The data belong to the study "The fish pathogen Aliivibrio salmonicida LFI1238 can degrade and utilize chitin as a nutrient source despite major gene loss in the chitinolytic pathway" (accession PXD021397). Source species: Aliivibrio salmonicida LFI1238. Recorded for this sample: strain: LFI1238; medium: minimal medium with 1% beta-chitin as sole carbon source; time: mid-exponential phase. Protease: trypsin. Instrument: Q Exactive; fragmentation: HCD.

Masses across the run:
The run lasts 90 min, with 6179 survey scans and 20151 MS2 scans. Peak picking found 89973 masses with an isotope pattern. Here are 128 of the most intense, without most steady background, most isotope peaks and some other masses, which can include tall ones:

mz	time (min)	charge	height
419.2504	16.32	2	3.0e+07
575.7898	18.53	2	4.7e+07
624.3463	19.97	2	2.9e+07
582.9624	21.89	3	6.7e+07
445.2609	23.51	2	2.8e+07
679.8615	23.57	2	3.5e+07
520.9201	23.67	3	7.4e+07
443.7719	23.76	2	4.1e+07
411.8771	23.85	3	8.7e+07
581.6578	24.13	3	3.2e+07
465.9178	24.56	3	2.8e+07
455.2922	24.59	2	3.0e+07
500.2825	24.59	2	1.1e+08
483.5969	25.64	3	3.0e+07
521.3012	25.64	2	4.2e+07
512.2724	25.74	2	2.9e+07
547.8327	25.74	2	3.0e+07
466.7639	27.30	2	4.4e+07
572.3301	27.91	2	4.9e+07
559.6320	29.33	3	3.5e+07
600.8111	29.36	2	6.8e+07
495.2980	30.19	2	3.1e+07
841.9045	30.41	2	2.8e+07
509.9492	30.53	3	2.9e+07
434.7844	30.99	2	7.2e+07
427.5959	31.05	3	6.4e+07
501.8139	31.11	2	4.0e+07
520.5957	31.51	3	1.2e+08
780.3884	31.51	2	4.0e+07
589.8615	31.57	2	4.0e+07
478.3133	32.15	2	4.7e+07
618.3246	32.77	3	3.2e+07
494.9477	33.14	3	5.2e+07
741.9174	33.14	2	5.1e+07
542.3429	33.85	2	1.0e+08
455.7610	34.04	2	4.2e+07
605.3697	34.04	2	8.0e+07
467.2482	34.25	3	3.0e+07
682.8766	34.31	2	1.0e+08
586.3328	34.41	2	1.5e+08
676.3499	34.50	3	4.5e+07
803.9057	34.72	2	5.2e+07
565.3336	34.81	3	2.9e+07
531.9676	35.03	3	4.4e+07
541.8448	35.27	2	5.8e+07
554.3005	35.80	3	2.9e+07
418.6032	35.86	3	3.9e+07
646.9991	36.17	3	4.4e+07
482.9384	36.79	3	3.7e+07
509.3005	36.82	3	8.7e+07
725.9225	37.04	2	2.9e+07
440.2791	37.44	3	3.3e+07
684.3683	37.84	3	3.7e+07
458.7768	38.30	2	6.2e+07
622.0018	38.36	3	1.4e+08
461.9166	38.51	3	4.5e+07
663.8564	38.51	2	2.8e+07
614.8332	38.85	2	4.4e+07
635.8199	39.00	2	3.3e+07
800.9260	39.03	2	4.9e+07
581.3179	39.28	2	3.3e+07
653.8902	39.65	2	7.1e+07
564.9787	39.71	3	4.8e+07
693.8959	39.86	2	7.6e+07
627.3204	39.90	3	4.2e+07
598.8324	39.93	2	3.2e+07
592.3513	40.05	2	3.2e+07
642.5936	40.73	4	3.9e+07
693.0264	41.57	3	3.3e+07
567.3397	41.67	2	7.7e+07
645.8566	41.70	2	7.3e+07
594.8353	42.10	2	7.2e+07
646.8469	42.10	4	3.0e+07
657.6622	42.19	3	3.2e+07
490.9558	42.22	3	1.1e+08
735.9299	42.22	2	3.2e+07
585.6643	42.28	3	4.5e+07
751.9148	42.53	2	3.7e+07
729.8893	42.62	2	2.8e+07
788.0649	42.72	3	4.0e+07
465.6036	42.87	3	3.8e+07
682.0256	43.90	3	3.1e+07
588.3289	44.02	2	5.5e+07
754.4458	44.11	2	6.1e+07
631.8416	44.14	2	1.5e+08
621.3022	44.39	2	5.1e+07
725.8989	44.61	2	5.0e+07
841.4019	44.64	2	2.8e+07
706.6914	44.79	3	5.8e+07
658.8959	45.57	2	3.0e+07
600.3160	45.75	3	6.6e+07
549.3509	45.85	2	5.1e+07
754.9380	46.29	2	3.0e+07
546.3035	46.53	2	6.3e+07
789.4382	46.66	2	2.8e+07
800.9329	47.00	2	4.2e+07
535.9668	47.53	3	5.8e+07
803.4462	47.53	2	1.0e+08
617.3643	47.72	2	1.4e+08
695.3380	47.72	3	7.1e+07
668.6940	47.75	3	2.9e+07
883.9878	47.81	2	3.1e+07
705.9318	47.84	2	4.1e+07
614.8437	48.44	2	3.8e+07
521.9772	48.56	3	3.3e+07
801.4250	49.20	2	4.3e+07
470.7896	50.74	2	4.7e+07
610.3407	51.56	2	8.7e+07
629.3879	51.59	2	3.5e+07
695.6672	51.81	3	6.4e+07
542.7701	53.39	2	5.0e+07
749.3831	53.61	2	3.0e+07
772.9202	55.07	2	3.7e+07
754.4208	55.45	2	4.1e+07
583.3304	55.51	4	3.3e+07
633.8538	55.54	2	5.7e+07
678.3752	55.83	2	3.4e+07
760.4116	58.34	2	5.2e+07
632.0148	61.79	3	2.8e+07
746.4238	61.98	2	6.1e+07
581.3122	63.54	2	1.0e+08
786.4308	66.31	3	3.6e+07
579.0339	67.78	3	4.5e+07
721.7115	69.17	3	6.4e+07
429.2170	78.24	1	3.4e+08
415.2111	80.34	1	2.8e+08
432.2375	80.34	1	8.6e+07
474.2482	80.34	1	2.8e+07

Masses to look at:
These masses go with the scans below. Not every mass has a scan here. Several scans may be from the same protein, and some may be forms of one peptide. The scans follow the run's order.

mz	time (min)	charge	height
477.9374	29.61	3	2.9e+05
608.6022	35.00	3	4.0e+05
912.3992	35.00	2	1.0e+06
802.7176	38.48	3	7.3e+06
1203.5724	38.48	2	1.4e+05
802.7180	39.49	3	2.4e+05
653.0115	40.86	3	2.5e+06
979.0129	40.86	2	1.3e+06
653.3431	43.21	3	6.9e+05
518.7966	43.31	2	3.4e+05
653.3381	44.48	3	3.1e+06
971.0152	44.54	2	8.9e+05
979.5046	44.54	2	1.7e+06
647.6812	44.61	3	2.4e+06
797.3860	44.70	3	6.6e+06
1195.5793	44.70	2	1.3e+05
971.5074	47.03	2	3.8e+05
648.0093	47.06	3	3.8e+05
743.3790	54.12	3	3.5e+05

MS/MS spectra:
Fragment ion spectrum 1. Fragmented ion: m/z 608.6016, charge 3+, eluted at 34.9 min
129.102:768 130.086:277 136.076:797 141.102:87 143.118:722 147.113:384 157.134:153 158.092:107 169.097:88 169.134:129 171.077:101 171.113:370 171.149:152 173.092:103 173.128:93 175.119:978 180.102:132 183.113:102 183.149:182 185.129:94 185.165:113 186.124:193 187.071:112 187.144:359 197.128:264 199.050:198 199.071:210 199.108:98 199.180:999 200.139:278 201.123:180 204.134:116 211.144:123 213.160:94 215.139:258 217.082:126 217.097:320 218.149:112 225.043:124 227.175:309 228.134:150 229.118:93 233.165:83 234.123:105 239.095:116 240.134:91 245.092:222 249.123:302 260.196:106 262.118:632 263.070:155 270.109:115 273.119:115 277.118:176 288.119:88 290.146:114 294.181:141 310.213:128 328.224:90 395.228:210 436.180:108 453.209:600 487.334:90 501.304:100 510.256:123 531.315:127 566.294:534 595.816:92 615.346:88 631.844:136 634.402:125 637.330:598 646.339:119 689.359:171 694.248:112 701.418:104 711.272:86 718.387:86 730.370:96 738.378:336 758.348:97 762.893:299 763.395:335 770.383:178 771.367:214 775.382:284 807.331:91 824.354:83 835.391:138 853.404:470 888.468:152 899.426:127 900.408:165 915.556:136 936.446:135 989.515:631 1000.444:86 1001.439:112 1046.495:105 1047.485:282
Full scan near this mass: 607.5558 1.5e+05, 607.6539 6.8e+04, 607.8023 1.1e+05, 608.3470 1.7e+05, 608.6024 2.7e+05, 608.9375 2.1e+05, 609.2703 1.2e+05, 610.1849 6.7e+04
What each peak is:
y1	175.119
y2	290.146
y3	453.209
y4	566.294
y5	637.330
y6	738.378
y7	853.404
y8	1000.444
b2	262.118
b6	711.272
b7	824.354
y1-NH3	158.092
y2-NH3	273.119
y3-NH3	436.180
y7-H2O	835.391
y8-CH4SO	936.446
b2-NH3	245.092
b6-NH3	694.248
b7-NH3	807.331
a2	234.123
internal-DTA-H2O	270.109
internal-DTA	288.119
imm(Y)	136.076
Putative peptide: FNYGDNLM(+15.99)DTAIYDR (99%)
From: TonB-dependent iron-siderophore receptor (VSAL_I0137, B6EP95)

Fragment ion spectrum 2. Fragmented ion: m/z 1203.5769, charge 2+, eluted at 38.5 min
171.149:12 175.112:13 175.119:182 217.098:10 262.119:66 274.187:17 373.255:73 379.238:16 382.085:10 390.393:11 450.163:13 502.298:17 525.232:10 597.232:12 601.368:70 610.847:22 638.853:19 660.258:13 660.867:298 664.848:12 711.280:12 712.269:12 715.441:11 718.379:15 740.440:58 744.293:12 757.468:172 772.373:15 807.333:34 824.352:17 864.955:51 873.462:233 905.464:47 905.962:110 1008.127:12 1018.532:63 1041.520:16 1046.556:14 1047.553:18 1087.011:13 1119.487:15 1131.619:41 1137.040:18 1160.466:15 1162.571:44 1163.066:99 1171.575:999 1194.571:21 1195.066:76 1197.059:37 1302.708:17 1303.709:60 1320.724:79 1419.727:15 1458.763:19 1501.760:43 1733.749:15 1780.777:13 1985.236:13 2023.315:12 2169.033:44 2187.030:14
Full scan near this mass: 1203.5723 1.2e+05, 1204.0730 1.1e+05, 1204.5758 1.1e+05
Relative to scan 1, this peptide measures about 582.36 Da heavier. Shared peaks include scan 1's b2, b6, b7 and y1. Moved by the same mass: that scan's y6 to 1320.724 (y11 here).
What each peak is:
y1	175.119
y2	274.187
y3	373.255
y4	502.298
y5	601.368
y6	757.468
y11	1320.724
y11++	660.867
y12++	718.379
y15++	905.464
b2	262.119
b5	597.232
b6	711.280
b7	824.352
y6-NH3	740.440
y8-NH3	1018.532
y9-NH3	1131.619
y11-H2O	1302.708
y11-NH3	1303.709
y15-CH4SO++	873.462
b7-NH3	807.333
p-CH4SO++	1171.575
p-H2O++	1194.571
p-NH3++	1195.066
internal-NYGD	450.163
Putative peptide: FNYGDNLM(+15.99)DTAIYDRVEVVR (99%)
From: TonB-dependent iron-siderophore receptor (VSAL_I0137, B6EP95)

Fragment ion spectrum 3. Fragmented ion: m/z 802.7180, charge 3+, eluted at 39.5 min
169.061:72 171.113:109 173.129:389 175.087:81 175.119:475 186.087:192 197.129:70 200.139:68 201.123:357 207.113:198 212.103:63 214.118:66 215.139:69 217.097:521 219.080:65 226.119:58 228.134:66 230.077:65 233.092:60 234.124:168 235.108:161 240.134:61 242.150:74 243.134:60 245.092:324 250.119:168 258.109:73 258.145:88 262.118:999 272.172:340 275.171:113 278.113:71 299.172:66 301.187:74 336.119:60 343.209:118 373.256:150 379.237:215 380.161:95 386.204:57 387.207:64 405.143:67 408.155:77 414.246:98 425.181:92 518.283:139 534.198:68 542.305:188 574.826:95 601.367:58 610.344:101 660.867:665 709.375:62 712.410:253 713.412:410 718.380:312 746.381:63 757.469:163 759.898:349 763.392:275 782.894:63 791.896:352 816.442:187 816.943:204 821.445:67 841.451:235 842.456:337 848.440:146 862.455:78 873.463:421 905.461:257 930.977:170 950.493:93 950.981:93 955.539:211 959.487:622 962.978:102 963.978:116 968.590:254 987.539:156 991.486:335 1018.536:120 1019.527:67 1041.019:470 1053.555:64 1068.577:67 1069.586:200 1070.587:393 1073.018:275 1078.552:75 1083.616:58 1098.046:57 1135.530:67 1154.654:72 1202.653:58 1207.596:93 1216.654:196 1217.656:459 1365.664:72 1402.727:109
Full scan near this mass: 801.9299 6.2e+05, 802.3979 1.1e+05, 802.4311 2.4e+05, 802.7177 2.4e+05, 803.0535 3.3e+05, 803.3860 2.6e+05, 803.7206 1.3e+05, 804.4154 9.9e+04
The same neutral mass as scan 2, at another charge. Shared peaks include that scan's b2, y1, y3, y5, y6, y11++, y12++ and y15++.
What each peak is:
y1	175.119
y3	373.256
y5	601.367
y5++	301.187
y6	757.469
y6++	379.237
y8++	518.283
y9++	574.826
y10++	610.344
y11++	660.867
y12++	718.380
y13++	791.896
y14++	848.440
y15++	905.461
y16++	962.978
y17++	991.486
y18++	1073.018
b2	262.118
b3	425.181
y8-NH3	1018.536
y10-NH3	1202.653
y12-H2O++	709.375
y13-CH4SO++	759.898
y13-H2O++	782.894
y14-CH4SO++	816.442
y15-CH4SO++	873.463
y16-CH4SO++	930.977
y17-CH4SO++	959.487
y18-CH4SO++	1041.019
b2-NH3	245.092
b3-NH3	408.155
a2	234.124
internal-YGD	336.119
y14-CH4SO++ isotope	816.943
Putative peptide: FNYGDNLM(+15.99)DTAIYDRVEVVR (99%)
From: TonB-dependent iron-siderophore receptor (VSAL_I0137, B6EP95)

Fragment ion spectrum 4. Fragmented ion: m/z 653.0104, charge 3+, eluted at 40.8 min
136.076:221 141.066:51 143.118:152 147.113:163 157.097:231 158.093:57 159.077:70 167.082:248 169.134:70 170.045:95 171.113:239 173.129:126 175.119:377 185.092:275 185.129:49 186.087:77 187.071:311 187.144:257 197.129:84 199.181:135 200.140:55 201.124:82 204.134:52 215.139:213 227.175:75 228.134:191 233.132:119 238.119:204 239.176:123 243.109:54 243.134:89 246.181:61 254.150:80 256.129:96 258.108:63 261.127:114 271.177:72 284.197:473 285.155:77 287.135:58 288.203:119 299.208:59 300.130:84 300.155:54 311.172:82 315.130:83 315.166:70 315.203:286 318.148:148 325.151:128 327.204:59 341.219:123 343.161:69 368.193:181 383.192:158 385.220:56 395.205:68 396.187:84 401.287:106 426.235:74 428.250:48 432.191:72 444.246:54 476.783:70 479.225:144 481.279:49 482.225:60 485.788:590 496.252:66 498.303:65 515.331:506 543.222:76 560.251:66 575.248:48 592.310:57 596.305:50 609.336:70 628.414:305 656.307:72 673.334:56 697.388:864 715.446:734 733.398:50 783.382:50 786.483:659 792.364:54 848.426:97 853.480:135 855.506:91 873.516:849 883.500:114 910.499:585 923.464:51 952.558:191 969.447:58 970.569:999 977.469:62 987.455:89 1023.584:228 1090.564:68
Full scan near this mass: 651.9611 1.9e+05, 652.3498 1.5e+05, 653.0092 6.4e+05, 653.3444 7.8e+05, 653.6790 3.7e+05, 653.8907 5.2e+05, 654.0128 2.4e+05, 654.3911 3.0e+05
What each peak is:
y1	175.119
y2	288.203
y3	401.287
y4	515.331
y5	628.414
y6	715.446
y7	786.483
y8	873.516
y9	970.569
y9++	485.788
b3	243.109
b4	300.130
b6	560.251
b7	673.334
b11	987.455
y1-NH3	158.093
y2-NH3	271.177
y4-NH3	498.303
y8-H2O	855.506
y9-H2O	952.558
y9-H2O++	476.783
b5-H2O	395.205
b5-NH3	396.187
b6-CH4SO	496.252
b6-NH3	543.222
b7-CH4SO	609.336
b7-NH3	656.307
b9-H2O	783.382
b11-CH4SO	923.464
b11-H2O	969.447
internal-SA-H2O	141.066
internal-PS-CO	157.097
internal-SA	159.077
internal-PS-H2O	167.082
internal-SI-CO	173.129
internal-PS	185.092
internal-AN	186.087
internal-GE	187.071
internal-LI-CO	199.181
internal-IN-CO	200.140
internal-SI	201.124
internal-LI	227.175
internal-IN	228.134
internal-LM(+15.99)-CO	233.132
internal-PSA-H2O	238.119
internal-PSA	256.129
internal-AGE	258.108
internal-LM(+15.99)	261.127
internal-NGL	285.155
internal-GAGE	315.130
internal-SIN	315.166
internal-GLM(+15.99)	318.148
internal-INL	341.219
internal-PSAS	343.161
internal-SINL	428.250
internal-NGLM(+15.99)	432.191
Putative peptide: GANGLM(+15.99)IGAGEPSASINLIR (99%)
From: TonB-dependent iron-siderophore receptor (VSAL_I0137, B6EP95)
Further peaks fit a co-eluting peptide: GLLLGGVPGVEPAK, charge 2, m/z 653.89; its peaks: y1 147.113, b2 171.113, b3 284.197, y3 315.203, y4 444.246, y7 697.388, y9 853.480, y10 910.499, y11 1023.584

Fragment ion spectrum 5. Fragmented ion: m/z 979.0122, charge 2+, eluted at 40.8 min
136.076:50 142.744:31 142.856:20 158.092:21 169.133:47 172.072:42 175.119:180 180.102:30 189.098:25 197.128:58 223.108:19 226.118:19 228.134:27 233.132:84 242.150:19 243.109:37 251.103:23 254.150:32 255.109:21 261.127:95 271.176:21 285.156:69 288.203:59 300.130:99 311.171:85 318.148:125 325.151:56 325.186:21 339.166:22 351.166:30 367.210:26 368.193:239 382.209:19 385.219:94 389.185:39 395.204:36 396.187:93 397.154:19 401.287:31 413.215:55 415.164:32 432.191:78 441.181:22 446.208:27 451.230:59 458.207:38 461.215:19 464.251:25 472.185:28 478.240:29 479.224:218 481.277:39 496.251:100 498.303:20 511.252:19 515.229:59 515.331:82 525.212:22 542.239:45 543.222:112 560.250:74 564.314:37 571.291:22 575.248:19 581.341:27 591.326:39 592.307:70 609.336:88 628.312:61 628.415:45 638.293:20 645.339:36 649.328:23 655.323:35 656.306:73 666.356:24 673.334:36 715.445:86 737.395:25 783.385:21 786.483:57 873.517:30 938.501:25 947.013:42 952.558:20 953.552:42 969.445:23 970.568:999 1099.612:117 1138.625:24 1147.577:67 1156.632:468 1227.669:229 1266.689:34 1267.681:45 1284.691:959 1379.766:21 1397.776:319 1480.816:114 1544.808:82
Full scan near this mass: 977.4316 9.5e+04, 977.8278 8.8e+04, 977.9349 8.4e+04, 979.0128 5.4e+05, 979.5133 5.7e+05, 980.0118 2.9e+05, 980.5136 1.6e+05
The same neutral mass as scan 4, in a different charge state and at about the same time. The peaks in common include that scan's y2, y3, y4, y5, y6, y7, y8 and y9.
What each peak is:
y1	175.119
y2	288.203
y3	401.287
y4	515.331
y5	628.415
y6	715.445
y7	786.483
y8	873.517
y9	970.568
y10	1099.612
y11	1156.632
y12	1227.669
y13	1284.691
y14	1397.776
y15	1544.808
b3	243.109
b4	300.130
b5	413.215
b6	560.250
b7	673.334
y1-NH3	158.092
y2-NH3	271.176
y4-NH3	498.303
y9-H2O	952.558
y11-H2O	1138.625
y13-H2O	1266.689
y14-H2O	1379.766
y15-CH4SO	1480.816
b5-H2O	395.204
b5-NH3	396.187
b6-CH4SO	496.251
b6-H2O	542.239
b6-NH3	543.222
b7-CH4SO	609.336
b7-H2O	655.323
b7-NH3	656.306
b8-CH4SO	666.356
b9-CH4SO	737.395
b9-H2O	783.385
b11-H2O	969.445
a5	385.219
a7	645.339
p-CH4SO++	947.013
internal-NG	172.072
internal-IN	228.134
internal-LM(+15.99)-CO	233.132
internal-IGA	242.150
internal-LM(+15.99)	261.127
internal-NGL	285.156
internal-GLM(+15.99)	318.148
internal-M(+15.99)IGA	389.185
internal-NGLM(+15.99)	432.191
Putative peptide: GANGLM(+15.99)IGAGEPSASINLIR (99%)
From: TonB-dependent iron-siderophore receptor (VSAL_I0137, B6EP95)

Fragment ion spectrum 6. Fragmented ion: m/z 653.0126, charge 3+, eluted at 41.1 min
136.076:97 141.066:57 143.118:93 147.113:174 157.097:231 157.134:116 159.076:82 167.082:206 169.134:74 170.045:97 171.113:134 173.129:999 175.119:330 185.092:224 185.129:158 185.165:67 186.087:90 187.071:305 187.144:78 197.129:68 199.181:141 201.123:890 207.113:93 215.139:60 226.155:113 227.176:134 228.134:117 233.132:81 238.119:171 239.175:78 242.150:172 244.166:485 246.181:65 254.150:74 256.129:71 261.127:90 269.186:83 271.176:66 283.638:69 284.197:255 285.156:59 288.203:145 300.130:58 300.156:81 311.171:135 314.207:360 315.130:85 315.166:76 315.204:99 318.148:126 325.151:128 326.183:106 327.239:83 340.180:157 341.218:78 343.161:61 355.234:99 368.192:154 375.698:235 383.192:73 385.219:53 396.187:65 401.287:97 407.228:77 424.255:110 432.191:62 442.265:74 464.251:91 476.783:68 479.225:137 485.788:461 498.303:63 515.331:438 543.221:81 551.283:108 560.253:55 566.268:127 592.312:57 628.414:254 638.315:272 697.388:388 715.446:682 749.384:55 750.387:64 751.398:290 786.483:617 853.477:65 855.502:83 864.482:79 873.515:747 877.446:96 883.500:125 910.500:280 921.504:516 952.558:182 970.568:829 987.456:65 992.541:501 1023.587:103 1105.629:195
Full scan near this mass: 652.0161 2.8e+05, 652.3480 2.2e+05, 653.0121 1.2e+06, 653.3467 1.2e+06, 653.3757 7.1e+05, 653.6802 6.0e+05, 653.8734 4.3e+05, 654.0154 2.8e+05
Same neutral mass as scan 5, in a different charge state and at about the same time. Shared peaks include scan 5's y2, y3, y4, y5, y6, y7, y8 and y9.
What each peak is:
y1	175.119
y2	288.203
y3	401.287
y4	515.331
y5	628.414
y6	715.446
y7	786.483
y8	873.515
y9	970.568
y9++	485.788
b4	300.130
b6	560.253
b11	987.456
y2-NH3	271.176
y4-NH3	498.303
y8-H2O	855.502
y9-H2O	952.558
y9-H2O++	476.783
b5-NH3	396.187
b6-NH3	543.221
internal-GAG	186.087
internal-PSA-H2O	238.119
internal-IGA	242.150
internal-PSA	256.129
internal-NGL	285.156
internal-GAGE	315.130
internal-SIN	315.166
internal-GLM(+15.99)	318.148
internal-INL	341.218
internal-PSAS	343.161
internal-NGLM(+15.99)	432.191
Putative peptide: GANGLM(+15.99)IGAGEPSASINLIR (99%)
From: TonB-dependent iron-siderophore receptor (VSAL_I0137, B6EP95)

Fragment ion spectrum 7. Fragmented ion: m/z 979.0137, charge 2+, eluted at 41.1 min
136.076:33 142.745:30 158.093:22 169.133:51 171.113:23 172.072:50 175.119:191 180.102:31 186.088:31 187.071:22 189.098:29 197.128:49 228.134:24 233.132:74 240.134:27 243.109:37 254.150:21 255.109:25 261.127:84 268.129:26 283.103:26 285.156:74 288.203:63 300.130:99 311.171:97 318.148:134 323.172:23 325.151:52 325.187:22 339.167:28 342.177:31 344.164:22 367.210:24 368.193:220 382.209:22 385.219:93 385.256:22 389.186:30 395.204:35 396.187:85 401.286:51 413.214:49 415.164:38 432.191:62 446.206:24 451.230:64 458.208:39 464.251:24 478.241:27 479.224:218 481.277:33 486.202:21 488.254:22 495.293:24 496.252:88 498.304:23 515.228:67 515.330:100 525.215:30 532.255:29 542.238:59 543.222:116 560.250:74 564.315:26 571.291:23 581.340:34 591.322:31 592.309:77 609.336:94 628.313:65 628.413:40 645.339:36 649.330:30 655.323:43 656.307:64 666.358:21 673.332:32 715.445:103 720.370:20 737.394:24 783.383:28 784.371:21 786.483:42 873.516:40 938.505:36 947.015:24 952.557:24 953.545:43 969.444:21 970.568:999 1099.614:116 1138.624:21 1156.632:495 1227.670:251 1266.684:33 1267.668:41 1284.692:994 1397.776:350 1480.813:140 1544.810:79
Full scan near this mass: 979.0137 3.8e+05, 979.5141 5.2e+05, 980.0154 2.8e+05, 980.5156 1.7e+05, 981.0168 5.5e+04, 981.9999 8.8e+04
The same precursor as scan 5 and at about the same time. Shared peaks include that scan's y8, y9, y10, y11, y12, y13, y14 and y15.
What each peak is:
y1	175.119
y2	288.203
y3	401.286
y4	515.330
y5	628.413
y6	715.445
y7	786.483
y8	873.516
y9	970.568
y10	1099.614
y11	1156.632
y12	1227.670
y13	1284.692
y14	1397.776
y15	1544.810
b3	243.109
b4	300.130
b5	413.214
b6	560.250
b7	673.332
y1-NH3	158.093
y4-NH3	498.304
y9-H2O	952.557
y9-NH3	953.545
y11-H2O	1138.624
y13-H2O	1266.684
y13-NH3	1267.668
y15-CH4SO	1480.813
b4-NH3	283.103
b5-H2O	395.204
b5-NH3	396.187
b6-CH4SO	496.252
b6-H2O	542.238
b6-NH3	543.222
b7-CH4SO	609.336
b7-H2O	655.323
b7-NH3	656.307
b8-CH4SO	666.358
b9-CH4SO	737.394
b9-H2O	783.383
b9-NH3	784.371
b11-H2O	969.444
a5	385.219
a6	532.255
a7	645.339
p-CH4SO++	947.015
internal-GL	171.113
internal-NG	172.072
internal-AN	186.088
internal-GE	187.071
internal-IN	228.134
internal-LM(+15.99)-CO	233.132
internal-LM(+15.99)	261.127
internal-NGL	285.156
internal-GLM(+15.99)	318.148
internal-M(+15.99)IGA	389.186
internal-NGLM(+15.99)	432.191
Putative peptide: GANGLM(+15.99)IGAGEPSASINLIR (99%)
From: TonB-dependent iron-siderophore receptor (VSAL_I0137, B6EP95)

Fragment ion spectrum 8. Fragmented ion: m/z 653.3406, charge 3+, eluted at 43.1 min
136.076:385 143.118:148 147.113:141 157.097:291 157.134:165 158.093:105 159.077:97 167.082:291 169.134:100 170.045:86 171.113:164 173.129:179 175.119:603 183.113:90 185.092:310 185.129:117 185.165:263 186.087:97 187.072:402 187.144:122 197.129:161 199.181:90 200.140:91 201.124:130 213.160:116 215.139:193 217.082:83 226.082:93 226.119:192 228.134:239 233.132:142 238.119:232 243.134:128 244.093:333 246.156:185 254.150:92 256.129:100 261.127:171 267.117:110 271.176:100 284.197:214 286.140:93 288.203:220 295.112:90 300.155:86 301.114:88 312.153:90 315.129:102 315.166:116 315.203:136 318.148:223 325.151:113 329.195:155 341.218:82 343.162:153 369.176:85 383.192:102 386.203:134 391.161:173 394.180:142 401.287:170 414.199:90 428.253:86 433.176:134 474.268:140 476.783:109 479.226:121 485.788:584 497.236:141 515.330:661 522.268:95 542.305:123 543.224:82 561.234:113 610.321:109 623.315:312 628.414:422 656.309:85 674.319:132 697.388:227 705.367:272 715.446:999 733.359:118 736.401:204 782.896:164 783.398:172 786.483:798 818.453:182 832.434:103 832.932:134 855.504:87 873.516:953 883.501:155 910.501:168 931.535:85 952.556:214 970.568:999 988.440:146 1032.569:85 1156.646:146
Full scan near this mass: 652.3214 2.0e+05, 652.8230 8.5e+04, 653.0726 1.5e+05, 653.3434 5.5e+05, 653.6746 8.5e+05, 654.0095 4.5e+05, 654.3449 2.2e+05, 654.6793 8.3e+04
Compared with scan 6, this peptide measures about 0.98 Da heavier. Recurring here: that scan's y3, y4, y5, y6, y7, y8, y9 and y9++. Shifted by that mass: scan 6's b4 to 301.114, b6 to 561.234, b11 to 988.440.
What each peak is:
y1	175.119
y2	288.203
y3	401.287
y4	515.330
y5	628.414
y6	715.446
y7	786.483
y8	873.516
y9	970.568
y9++	485.788
b3	244.093
b4	301.114
b5	414.199
b6	561.234
b7	674.319
b11	988.440
y1-NH3	158.093
y2-NH3	271.176
y8-H2O	855.504
y8-H2O++	428.253
y9-H2O	952.556
y9-H2O++	476.783
b3-H2O	226.082
b6-CH4SO	497.236
b6-H2O	543.224
b7-CH4SO	610.321
b7-H2O	656.309
a5	386.203
internal-GL-CO	143.118
internal-PS-CO	157.097
internal-SA	159.077
internal-PS-H2O	167.082
internal-GL	171.113
internal-SI-CO	173.129
internal-SI-H2O	183.113
internal-PS	185.092
internal-GAG	186.087
internal-AN(+0.98)	187.072
internal-IN-CO	200.140
internal-SI	201.124
internal-IN	228.134
internal-LM(+15.99)-CO	233.132
internal-PSA-H2O	238.119
internal-PSA	256.129
internal-LM(+15.99)	261.127
internal-N(+0.98)GL	286.140
internal-GAGE	315.129
internal-SIN	315.166
internal-GLM(+15.99)	318.148
internal-INL	341.218
internal-PSAS	343.162
internal-N(+0.98)GLM(+15.99)	433.176
Putative peptide: GAN(+0.98)GLM(+15.99)IGAGEPSASINLIR (95%)
From: TonB-dependent iron-siderophore receptor (VSAL_I0137, B6EP95)

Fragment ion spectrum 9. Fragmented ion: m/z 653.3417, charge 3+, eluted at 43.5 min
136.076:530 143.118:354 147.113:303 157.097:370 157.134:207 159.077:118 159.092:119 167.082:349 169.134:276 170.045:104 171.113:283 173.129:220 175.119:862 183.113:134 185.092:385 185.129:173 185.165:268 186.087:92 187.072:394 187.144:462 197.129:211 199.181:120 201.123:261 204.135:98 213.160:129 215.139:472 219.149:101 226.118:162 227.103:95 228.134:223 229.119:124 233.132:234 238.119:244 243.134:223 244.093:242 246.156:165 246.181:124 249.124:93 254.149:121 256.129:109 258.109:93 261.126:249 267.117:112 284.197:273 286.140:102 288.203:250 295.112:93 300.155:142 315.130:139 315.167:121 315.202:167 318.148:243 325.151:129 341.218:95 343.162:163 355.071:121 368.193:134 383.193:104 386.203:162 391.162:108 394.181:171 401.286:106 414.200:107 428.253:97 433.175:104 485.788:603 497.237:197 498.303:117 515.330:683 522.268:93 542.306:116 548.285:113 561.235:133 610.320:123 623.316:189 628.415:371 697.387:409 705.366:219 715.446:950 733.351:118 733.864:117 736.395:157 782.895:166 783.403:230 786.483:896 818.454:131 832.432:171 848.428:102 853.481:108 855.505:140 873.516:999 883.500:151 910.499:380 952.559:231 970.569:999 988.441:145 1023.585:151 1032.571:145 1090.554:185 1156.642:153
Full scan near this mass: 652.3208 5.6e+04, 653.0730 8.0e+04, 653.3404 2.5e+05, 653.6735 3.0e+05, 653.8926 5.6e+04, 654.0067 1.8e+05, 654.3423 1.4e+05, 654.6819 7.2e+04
The same precursor as scan 8 and at about the same time. Recurring here: that scan's y3, y4, y5, y6, y7, y8, y9 and y9++.
What each peak is:
y1	175.119
y2	288.203
y3	401.286
y4	515.330
y5	628.415
y6	715.446
y7	786.483
y8	873.516
y9	970.569
y9++	485.788
y11	1156.642
b3	244.093
b5	414.200
b6	561.235
b11	988.441
y4-NH3	498.303
y8-H2O	855.505
y8-H2O++	428.253
y9-H2O	952.559
b6-CH4SO	497.237
b7-CH4SO	610.320
a5	386.203
internal-GAG	186.087
internal-PSA-H2O	238.119
internal-PSA	256.129
internal-AGE	258.109
internal-N(+0.98)GL	286.140
internal-GAGE	315.130
internal-SIN	315.167
internal-GLM(+15.99)	318.148
internal-INL	341.218
internal-PSAS	343.162
internal-N(+0.98)GLM(+15.99)	433.175
Putative peptide: GAN(+0.98)GLM(+15.99)IGAGEPSASINLIR (95%)
From: TonB-dependent iron-siderophore receptor (VSAL_I0137, B6EP95)

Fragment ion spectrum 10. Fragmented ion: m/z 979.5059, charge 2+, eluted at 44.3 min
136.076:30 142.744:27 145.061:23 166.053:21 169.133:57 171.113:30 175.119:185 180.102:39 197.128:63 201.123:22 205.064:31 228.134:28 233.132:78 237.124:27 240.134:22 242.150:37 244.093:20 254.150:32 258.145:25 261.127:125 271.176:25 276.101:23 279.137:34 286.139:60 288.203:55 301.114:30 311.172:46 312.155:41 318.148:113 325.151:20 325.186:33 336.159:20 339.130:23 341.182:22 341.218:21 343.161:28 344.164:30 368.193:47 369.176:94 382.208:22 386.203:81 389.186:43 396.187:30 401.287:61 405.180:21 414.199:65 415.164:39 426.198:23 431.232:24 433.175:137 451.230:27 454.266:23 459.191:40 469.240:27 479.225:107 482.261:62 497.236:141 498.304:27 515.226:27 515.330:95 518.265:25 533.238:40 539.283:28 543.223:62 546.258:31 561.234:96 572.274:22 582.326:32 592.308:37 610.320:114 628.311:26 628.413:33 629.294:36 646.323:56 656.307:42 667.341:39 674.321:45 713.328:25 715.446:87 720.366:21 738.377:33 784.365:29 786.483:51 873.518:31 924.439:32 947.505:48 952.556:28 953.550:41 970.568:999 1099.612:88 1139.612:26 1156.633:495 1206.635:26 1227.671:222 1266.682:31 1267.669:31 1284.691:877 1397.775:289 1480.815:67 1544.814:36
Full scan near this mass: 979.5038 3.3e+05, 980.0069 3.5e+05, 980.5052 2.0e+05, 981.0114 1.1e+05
The same neutral mass as scan 8, in a different charge state. The peaks in common include that scan's y2, y3, y4, y5, y6, y7, y8 and y9.
What each peak is:
y1	175.119
y2	288.203
y3	401.287
y4	515.330
y5	628.413
y6	715.446
y7	786.483
y8	873.518
y9	970.568
y10	1099.612
y11	1156.633
y12	1227.671
y13	1284.691
y14	1397.775
y15	1544.814
b3	244.093
b4	301.114
b5	414.199
b6	561.234
b7	674.321
y2-NH3	271.176
y4-NH3	498.304
y9-H2O	952.556
y9-NH3	953.550
y11-NH3	1139.612
y13-H2O	1266.682
y13-NH3	1267.669
y15-CH4SO	1480.815
b5-H2O	396.187
b6-CH4SO	497.236
b6-H2O	543.223
b7-CH4SO	610.320
b7-H2O	656.307
b8-CH4SO	667.341
b8-H2O	713.328
b9-CH4SO	738.377
b9-H2O	784.365
b11-CH4SO	924.439
a5	386.203
a6	533.238
a7	646.323
p-CH4SO++	947.505
internal-GL	171.113
internal-SI	201.123
internal-IN	228.134
internal-LM(+15.99)-CO	233.132
internal-IGA	242.150
internal-LM(+15.99)	261.127
internal-N(+0.98)GL	286.139
internal-GLM(+15.99)	318.148
internal-INL	341.218
internal-PSAS	343.161
internal-M(+15.99)IGA	389.186
internal-GLM(+15.99)I	431.232
internal-N(+0.98)GLM(+15.99)	433.175
Putative peptide: GAN(+0.98)GLM(+15.99)IGAGEPSASINLIR (95%)
From: TonB-dependent iron-siderophore receptor (VSAL_I0137, B6EP95)

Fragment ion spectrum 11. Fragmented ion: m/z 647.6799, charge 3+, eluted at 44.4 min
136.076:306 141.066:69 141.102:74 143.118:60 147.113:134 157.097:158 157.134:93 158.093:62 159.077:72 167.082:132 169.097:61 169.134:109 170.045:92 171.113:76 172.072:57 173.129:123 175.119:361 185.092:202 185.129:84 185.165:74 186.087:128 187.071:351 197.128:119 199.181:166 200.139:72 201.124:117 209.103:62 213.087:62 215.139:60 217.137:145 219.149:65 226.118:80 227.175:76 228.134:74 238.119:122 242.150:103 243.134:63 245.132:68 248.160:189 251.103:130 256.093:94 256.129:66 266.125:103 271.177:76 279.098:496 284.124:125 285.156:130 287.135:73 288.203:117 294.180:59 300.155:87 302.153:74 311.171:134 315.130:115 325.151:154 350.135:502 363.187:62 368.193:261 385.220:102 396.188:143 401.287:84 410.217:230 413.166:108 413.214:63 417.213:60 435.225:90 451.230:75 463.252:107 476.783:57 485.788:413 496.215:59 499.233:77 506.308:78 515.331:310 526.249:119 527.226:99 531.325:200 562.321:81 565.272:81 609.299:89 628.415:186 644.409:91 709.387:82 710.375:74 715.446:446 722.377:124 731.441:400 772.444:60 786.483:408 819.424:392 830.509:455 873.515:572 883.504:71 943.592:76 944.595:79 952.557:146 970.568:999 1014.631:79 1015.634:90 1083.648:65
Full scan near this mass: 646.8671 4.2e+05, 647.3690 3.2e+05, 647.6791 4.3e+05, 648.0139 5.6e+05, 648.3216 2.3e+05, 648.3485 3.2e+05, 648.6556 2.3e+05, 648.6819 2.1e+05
Relative to scan 4, the neutral mass is about 15.99 Da lighter. Recurring here: that scan's y3, y4, y5, y6, y7, y8, y9 and y9++.
What each peak is:
y1	175.119
y2	288.203
y3	401.287
y4	515.331
y5	628.415
y6	715.446
y7	786.483
y8	873.515
y9	970.568
y9++	485.788
b5	413.214
y1-NH3	158.093
y2-NH3	271.177
y9-H2O	952.557
y9-H2O++	476.783
b5-NH3	396.188
b6-H2O	526.249
b6-NH3	527.226
a5	385.220
internal-GAG	186.087
internal-PSA-H2O	238.119
internal-IGA	242.150
internal-PSA	256.129
internal-GEP	284.124
internal-NGL	285.156
internal-GLM	302.153
internal-GAGE	315.130
Putative peptide: GANGLMIGAGEPSASINLIR (99%)
From: TonB-dependent iron-siderophore receptor (VSAL_I0137, B6EP95)
Further peaks fit a co-eluting peptide: YDAIVSLGSVIR, charge 2, m/z 646.87; its peaks: b2 279.098, b3 350.135, y5 531.325, y6 644.409, y7 731.441, b8 819.424, y8 830.509, y9 943.592, y10 1014.631

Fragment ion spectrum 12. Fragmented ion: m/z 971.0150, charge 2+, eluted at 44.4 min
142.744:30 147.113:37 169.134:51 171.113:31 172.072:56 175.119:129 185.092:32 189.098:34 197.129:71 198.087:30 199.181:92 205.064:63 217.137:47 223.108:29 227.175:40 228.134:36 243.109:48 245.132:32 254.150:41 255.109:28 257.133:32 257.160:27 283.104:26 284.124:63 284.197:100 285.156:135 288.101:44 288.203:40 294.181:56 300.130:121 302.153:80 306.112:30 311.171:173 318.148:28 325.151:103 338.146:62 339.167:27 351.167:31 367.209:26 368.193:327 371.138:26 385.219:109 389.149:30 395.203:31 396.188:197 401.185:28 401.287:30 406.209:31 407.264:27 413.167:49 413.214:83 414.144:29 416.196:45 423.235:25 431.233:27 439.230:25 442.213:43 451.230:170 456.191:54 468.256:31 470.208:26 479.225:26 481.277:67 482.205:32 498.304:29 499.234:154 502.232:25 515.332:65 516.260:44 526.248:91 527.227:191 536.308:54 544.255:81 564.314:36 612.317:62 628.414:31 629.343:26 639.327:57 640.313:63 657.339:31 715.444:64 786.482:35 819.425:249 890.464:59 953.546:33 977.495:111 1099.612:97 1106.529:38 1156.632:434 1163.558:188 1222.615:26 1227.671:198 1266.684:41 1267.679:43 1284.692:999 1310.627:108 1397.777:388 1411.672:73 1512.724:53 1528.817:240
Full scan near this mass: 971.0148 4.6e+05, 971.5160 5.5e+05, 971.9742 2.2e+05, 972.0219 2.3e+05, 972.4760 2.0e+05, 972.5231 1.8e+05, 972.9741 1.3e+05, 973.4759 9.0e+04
The same neutral mass as scan 11, at another charge and at about the same time. Shared peaks include that scan's b5, y1, y2, y3, y4, y5, y6 and y7.
What each peak is:
y1	175.119
y2	288.203
y3	401.287
y4	515.332
y5	628.414
y6	715.444
y7	786.482
y10	1099.612
y11	1156.632
y12	1227.671
y13	1284.692
y14	1397.777
y15	1528.817
b3	243.109
b4	300.130
b5	413.214
b6	544.255
b7	657.339
y4-NH3	498.304
y9-NH3	953.546
y13-H2O	1266.684
b4-NH3	283.104
b5-H2O	395.203
b5-NH3	396.188
b6-H2O	526.248
b6-NH3	527.227
b7-H2O	639.327
b7-NH3	640.313
a5	385.219
a6	516.260
a7	629.343
internal-GL	171.113
internal-NG	172.072
internal-PS	185.092
internal-LI-CO	199.181
internal-LM-CO	217.137
internal-LI	227.175
internal-IN	228.134
internal-LM	245.132
internal-GEP	284.124
internal-NGL	285.156
internal-GLM	302.153
internal-NGLM	416.196
y13-H2O isotope	1267.679
Putative peptide: GANGLMIGAGEPSASINLIR (99%)
From: TonB-dependent iron-siderophore receptor (VSAL_I0137, B6EP95)

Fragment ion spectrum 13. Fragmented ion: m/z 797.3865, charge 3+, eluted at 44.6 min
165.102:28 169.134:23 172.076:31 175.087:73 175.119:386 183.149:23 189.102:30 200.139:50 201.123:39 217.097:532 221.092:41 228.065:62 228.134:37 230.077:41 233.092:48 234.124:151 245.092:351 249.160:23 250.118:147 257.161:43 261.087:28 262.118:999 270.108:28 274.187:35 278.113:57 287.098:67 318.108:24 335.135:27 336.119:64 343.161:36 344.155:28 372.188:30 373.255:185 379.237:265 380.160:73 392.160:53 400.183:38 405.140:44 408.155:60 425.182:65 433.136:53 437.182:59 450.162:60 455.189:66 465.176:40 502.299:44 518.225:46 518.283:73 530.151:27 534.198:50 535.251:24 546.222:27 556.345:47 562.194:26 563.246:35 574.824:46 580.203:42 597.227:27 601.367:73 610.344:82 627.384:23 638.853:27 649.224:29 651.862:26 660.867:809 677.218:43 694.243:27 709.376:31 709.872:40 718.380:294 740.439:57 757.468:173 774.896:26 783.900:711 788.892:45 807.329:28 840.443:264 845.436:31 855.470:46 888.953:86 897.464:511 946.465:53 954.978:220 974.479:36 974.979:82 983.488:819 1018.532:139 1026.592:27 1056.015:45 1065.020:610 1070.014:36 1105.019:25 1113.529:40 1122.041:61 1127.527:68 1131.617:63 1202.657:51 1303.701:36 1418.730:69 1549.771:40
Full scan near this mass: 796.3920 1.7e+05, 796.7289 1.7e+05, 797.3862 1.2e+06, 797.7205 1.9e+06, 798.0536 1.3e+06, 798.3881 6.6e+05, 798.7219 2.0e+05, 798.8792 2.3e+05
Compared with scan 3, the neutral mass is about 15.99 Da lighter. Recurring here: scan 3's y5, y6, y6++, y8++, y9++, y10++, y11++ and y12++. Shifted by that mass, divided by the ion's charge: that scan's y13++ to 783.900, y14++ to 840.443, y15++ to 897.464, y16++ to 954.978, y17++ to 983.488.
What each peak is:
y1	175.119
y2	274.187
y3	373.255
y4	502.299
y5	601.367
y6	757.468
y6++	379.237
y8++	518.283
y9++	574.824
y10++	610.344
y11++	660.867
y12++	718.380
y13++	783.900
y14++	840.443
y15++	897.464
y16++	954.978
y17++	983.488
y18++	1065.020
y19++	1122.041
b2	262.118
b3	425.182
b5	597.227
y2-NH3	257.161
y6-NH3	740.439
y7-NH3	855.470
y8-NH3	1018.532
y9-NH3	1131.617
y10-NH3	1202.657
y11-NH3	1303.701
y11-H2O++	651.862
y12-NH3	1418.730
y12-H2O++	709.376
y12-NH3++	709.872
y13-NH3	1549.771
y13-H2O++	774.896
y15-NH3++	888.953
y16-NH3++	946.465
y17-H2O++	974.479
y17-NH3++	974.979
y18-H2O++	1056.015
y19-NH3++	1113.529
b2-NH3	245.092
b3-NH3	408.155
b4-NH3	465.176
b5-NH3	580.203
b6-NH3	694.243
b7-NH3	807.329
a2	234.124
internal-NL-CO	200.139
internal-YG	221.092
internal-NL	228.134
internal-DN	230.077
internal-NY-CO	250.118
internal-NY	278.113
internal-GDN	287.098
internal-NYG	335.135
internal-YGD	336.119
internal-DNL	343.161
internal-GDNL	400.183
internal-NYGD	450.162
Putative peptide: FNYGDNLMDTAIYDRVEVVR (99%)
From: TonB-dependent iron-siderophore receptor (VSAL_I0137, B6EP95)

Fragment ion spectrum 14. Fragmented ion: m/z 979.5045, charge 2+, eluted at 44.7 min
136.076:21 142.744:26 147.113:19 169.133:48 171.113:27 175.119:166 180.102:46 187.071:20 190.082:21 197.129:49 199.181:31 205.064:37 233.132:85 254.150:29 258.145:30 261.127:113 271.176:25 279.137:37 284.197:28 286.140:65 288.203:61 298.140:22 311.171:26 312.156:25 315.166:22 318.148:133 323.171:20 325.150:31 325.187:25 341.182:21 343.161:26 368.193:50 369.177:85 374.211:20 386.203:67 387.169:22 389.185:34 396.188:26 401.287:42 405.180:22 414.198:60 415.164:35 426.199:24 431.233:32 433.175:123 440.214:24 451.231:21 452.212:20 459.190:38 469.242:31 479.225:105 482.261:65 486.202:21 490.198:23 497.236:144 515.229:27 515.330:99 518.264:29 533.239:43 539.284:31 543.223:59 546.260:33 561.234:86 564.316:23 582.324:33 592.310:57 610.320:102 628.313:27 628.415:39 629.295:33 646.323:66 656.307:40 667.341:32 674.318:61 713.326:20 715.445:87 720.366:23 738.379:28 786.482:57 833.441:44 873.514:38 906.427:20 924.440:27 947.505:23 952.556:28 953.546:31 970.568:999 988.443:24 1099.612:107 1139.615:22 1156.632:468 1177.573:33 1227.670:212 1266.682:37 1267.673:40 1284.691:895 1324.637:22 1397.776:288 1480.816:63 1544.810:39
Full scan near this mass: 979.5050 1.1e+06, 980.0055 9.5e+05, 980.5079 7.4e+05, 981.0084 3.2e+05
The same precursor as scan 10 and at about the same time. Recurring here: that scan's y8, y9, y10, y11, y12, y13, y14 and y15.
What each peak is:
y1	175.119
y2	288.203
y3	401.287
y4	515.330
y5	628.415
y6	715.445
y7	786.482
y8	873.514
y9	970.568
y10	1099.612
y11	1156.632
y12	1227.670
y13	1284.691
y14	1397.776
y15	1544.810
b5	414.198
b6	561.234
b7	674.318
b11	988.443
y2-NH3	271.176
y9-H2O	952.556
y9-NH3	953.546
y11-NH3	1139.615
y13-H2O	1266.682
y13-NH3	1267.673
y15-CH4SO	1480.816
b5-H2O	396.188
b6-CH4SO	497.236
b6-H2O	543.223
b7-CH4SO	610.320
b7-H2O	656.307
b8-CH4SO	667.341
b8-H2O	713.326
b9-CH4SO	738.379
b11-CH4SO	924.440
a5	386.203
a6	533.239
a7	646.323
p-CH4SO++	947.505
internal-GL	171.113
internal-AN(+0.98)	187.071
internal-LM(+15.99)-CO	233.132
internal-LM(+15.99)	261.127
internal-N(+0.98)GL	286.140
internal-SIN	315.166
internal-GLM(+15.99)	318.148
internal-PSAS	343.161
internal-LM(+15.99)I	374.211
internal-M(+15.99)IGA	389.185
internal-GLM(+15.99)I	431.233
internal-N(+0.98)GLM(+15.99)	433.175
Putative peptide: GAN(+0.98)GLM(+15.99)IGAGEPSASINLIR (95%)
From: TonB-dependent iron-siderophore receptor (VSAL_I0137, B6EP95)

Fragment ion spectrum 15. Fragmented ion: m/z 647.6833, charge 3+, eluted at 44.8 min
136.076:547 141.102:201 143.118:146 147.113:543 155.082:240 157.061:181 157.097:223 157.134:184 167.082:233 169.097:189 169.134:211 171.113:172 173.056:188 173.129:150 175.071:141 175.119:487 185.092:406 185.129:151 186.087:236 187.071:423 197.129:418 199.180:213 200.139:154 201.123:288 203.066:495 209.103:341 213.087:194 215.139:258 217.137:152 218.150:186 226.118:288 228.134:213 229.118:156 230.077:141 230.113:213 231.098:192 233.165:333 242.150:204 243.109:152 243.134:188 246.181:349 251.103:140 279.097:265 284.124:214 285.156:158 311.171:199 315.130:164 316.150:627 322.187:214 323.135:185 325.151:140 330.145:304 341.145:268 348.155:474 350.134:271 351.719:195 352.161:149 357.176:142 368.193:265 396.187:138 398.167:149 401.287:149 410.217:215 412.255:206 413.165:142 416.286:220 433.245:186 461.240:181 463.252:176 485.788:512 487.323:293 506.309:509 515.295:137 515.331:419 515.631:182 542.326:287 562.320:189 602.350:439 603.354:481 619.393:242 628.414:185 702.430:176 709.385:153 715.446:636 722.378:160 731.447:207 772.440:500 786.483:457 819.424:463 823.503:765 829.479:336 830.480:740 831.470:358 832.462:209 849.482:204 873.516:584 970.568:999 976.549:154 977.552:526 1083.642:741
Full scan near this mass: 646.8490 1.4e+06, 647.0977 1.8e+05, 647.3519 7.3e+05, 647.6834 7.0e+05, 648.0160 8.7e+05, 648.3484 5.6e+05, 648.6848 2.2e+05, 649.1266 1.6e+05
Same precursor as scan 11 and at about the same time. Shared peaks include that scan's y3, y4, y5, y6, y7, y8, y9 and y9++.
What each peak is:
y1	175.119
y3	401.287
y4	515.331
y5	628.414
y6	715.446
y7	786.483
y8	873.516
y9	970.568
y9++	485.788
b3	243.109
b5-NH3	396.187
Putative peptide: GANGLMIGAGEPSASINLIR (90%)
From: TonB-dependent iron-siderophore receptor (VSAL_I0137, B6EP95)

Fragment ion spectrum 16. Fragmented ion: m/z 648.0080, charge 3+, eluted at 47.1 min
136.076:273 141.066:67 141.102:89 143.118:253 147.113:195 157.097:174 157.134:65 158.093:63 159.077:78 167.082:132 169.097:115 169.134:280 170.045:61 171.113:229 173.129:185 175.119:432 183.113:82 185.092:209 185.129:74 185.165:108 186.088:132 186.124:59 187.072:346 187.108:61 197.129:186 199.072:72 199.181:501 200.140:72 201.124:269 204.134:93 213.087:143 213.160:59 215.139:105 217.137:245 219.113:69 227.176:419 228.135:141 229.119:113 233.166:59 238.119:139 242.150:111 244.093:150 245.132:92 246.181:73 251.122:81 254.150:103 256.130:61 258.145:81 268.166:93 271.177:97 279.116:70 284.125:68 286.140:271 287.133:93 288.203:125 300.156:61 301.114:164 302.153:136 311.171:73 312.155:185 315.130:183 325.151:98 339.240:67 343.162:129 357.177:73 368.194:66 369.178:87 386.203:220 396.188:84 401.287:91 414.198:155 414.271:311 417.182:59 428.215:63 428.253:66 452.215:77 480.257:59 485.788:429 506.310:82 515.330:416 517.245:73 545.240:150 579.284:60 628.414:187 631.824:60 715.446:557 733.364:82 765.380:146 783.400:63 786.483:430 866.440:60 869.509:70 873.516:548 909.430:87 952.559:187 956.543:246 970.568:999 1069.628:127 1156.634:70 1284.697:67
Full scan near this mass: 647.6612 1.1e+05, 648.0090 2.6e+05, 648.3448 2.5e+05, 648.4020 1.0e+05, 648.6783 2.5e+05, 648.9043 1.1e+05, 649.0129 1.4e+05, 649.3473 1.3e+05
Compared with scan 15, the neutral mass is about 0.97 Da heavier. The peaks in common include that scan's y3, y4, y5, y6, y7, y8, y9 and y9++.
What each peak is:
y1	175.119
y2	288.203
y3	401.287
y4	515.330
y5	628.414
y6	715.446
y7	786.483
y8	873.516
y9	970.568
y9++	485.788
y11	1156.634
y13	1284.697
b3	244.093
b4	301.114
b5	414.198
b6	545.240
y1-NH3	158.093
y2-NH3	271.177
y8-H2O++	428.253
y9-H2O	952.559
b5-H2O	396.188
a5	386.203
a6	517.245
internal-GAG	186.088
internal-PSA-H2O	238.119
internal-IGA	242.150
internal-PSA	256.130
internal-GEP	284.125
internal-N(+0.98)GL	286.140
internal-GLM	302.153
internal-GAGE	315.130
internal-PSAS	343.162
internal-AN(+0.98)GL	357.177
internal-N(+0.98)GLM	417.182
Putative peptide: GAN(+0.98)GLMIGAGEPSASINLIR (95%)
From: TonB-dependent iron-siderophore receptor (VSAL_I0137, B6EP95)

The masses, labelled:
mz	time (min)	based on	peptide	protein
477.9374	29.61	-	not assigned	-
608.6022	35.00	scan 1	FNYGDNLM(+15.99)DTAIYDR	TonB-dependent iron-siderophore receptor (B6EP95)
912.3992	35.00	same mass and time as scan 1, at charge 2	FNYGDNLM(+15.99)DTAIYDR	TonB-dependent iron-siderophore receptor (B6EP95)
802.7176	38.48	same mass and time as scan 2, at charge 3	FNYGDNLM(+15.99)DTAIYDRVEVVR	TonB-dependent iron-siderophore receptor (B6EP95)
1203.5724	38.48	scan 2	FNYGDNLM(+15.99)DTAIYDRVEVVR	TonB-dependent iron-siderophore receptor (B6EP95)
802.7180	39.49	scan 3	FNYGDNLM(+15.99)DTAIYDRVEVVR	TonB-dependent iron-siderophore receptor (B6EP95)
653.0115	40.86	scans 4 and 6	GANGLM(+15.99)IGAGEPSASINLIR	TonB-dependent iron-siderophore receptor (B6EP95)
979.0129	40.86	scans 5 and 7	GANGLM(+15.99)IGAGEPSASINLIR	TonB-dependent iron-siderophore receptor (B6EP95)
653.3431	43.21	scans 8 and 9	GAN(+0.98)GLM(+15.99)IGAGEPSASINLIR	TonB-dependent iron-siderophore receptor (B6EP95)
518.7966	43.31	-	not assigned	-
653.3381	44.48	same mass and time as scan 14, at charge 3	GAN(+0.98)GLM(+15.99)IGAGEPSASINLIR	TonB-dependent iron-siderophore receptor (B6EP95)
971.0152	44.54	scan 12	GANGLMIGAGEPSASINLIR	TonB-dependent iron-siderophore receptor (B6EP95)
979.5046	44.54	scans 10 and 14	GAN(+0.98)GLM(+15.99)IGAGEPSASINLIR	TonB-dependent iron-siderophore receptor (B6EP95)
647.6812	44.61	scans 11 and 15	GANGLMIGAGEPSASINLIR	TonB-dependent iron-siderophore receptor (B6EP95)
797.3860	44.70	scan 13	FNYGDNLMDTAIYDRVEVVR	TonB-dependent iron-siderophore receptor (B6EP95)
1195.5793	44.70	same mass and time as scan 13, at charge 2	FNYGDNLMDTAIYDRVEVVR	TonB-dependent iron-siderophore receptor (B6EP95)
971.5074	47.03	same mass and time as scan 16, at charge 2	GAN(+0.98)GLMIGAGEPSASINLIR	TonB-dependent iron-siderophore receptor (B6EP95)
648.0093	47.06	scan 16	GAN(+0.98)GLMIGAGEPSASINLIR	TonB-dependent iron-siderophore receptor (B6EP95)
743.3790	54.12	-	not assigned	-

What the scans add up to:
- Scans 1, 2, 3, 4, 5, 6, 7, 8, 9, 10, 11, 12, 13, 14, 15 and 16: 3 peptides of TonB-dependent iron-siderophore receptor (VSAL_I0137, B6EP95). These scans cover residues 137-176 of its 721 residues.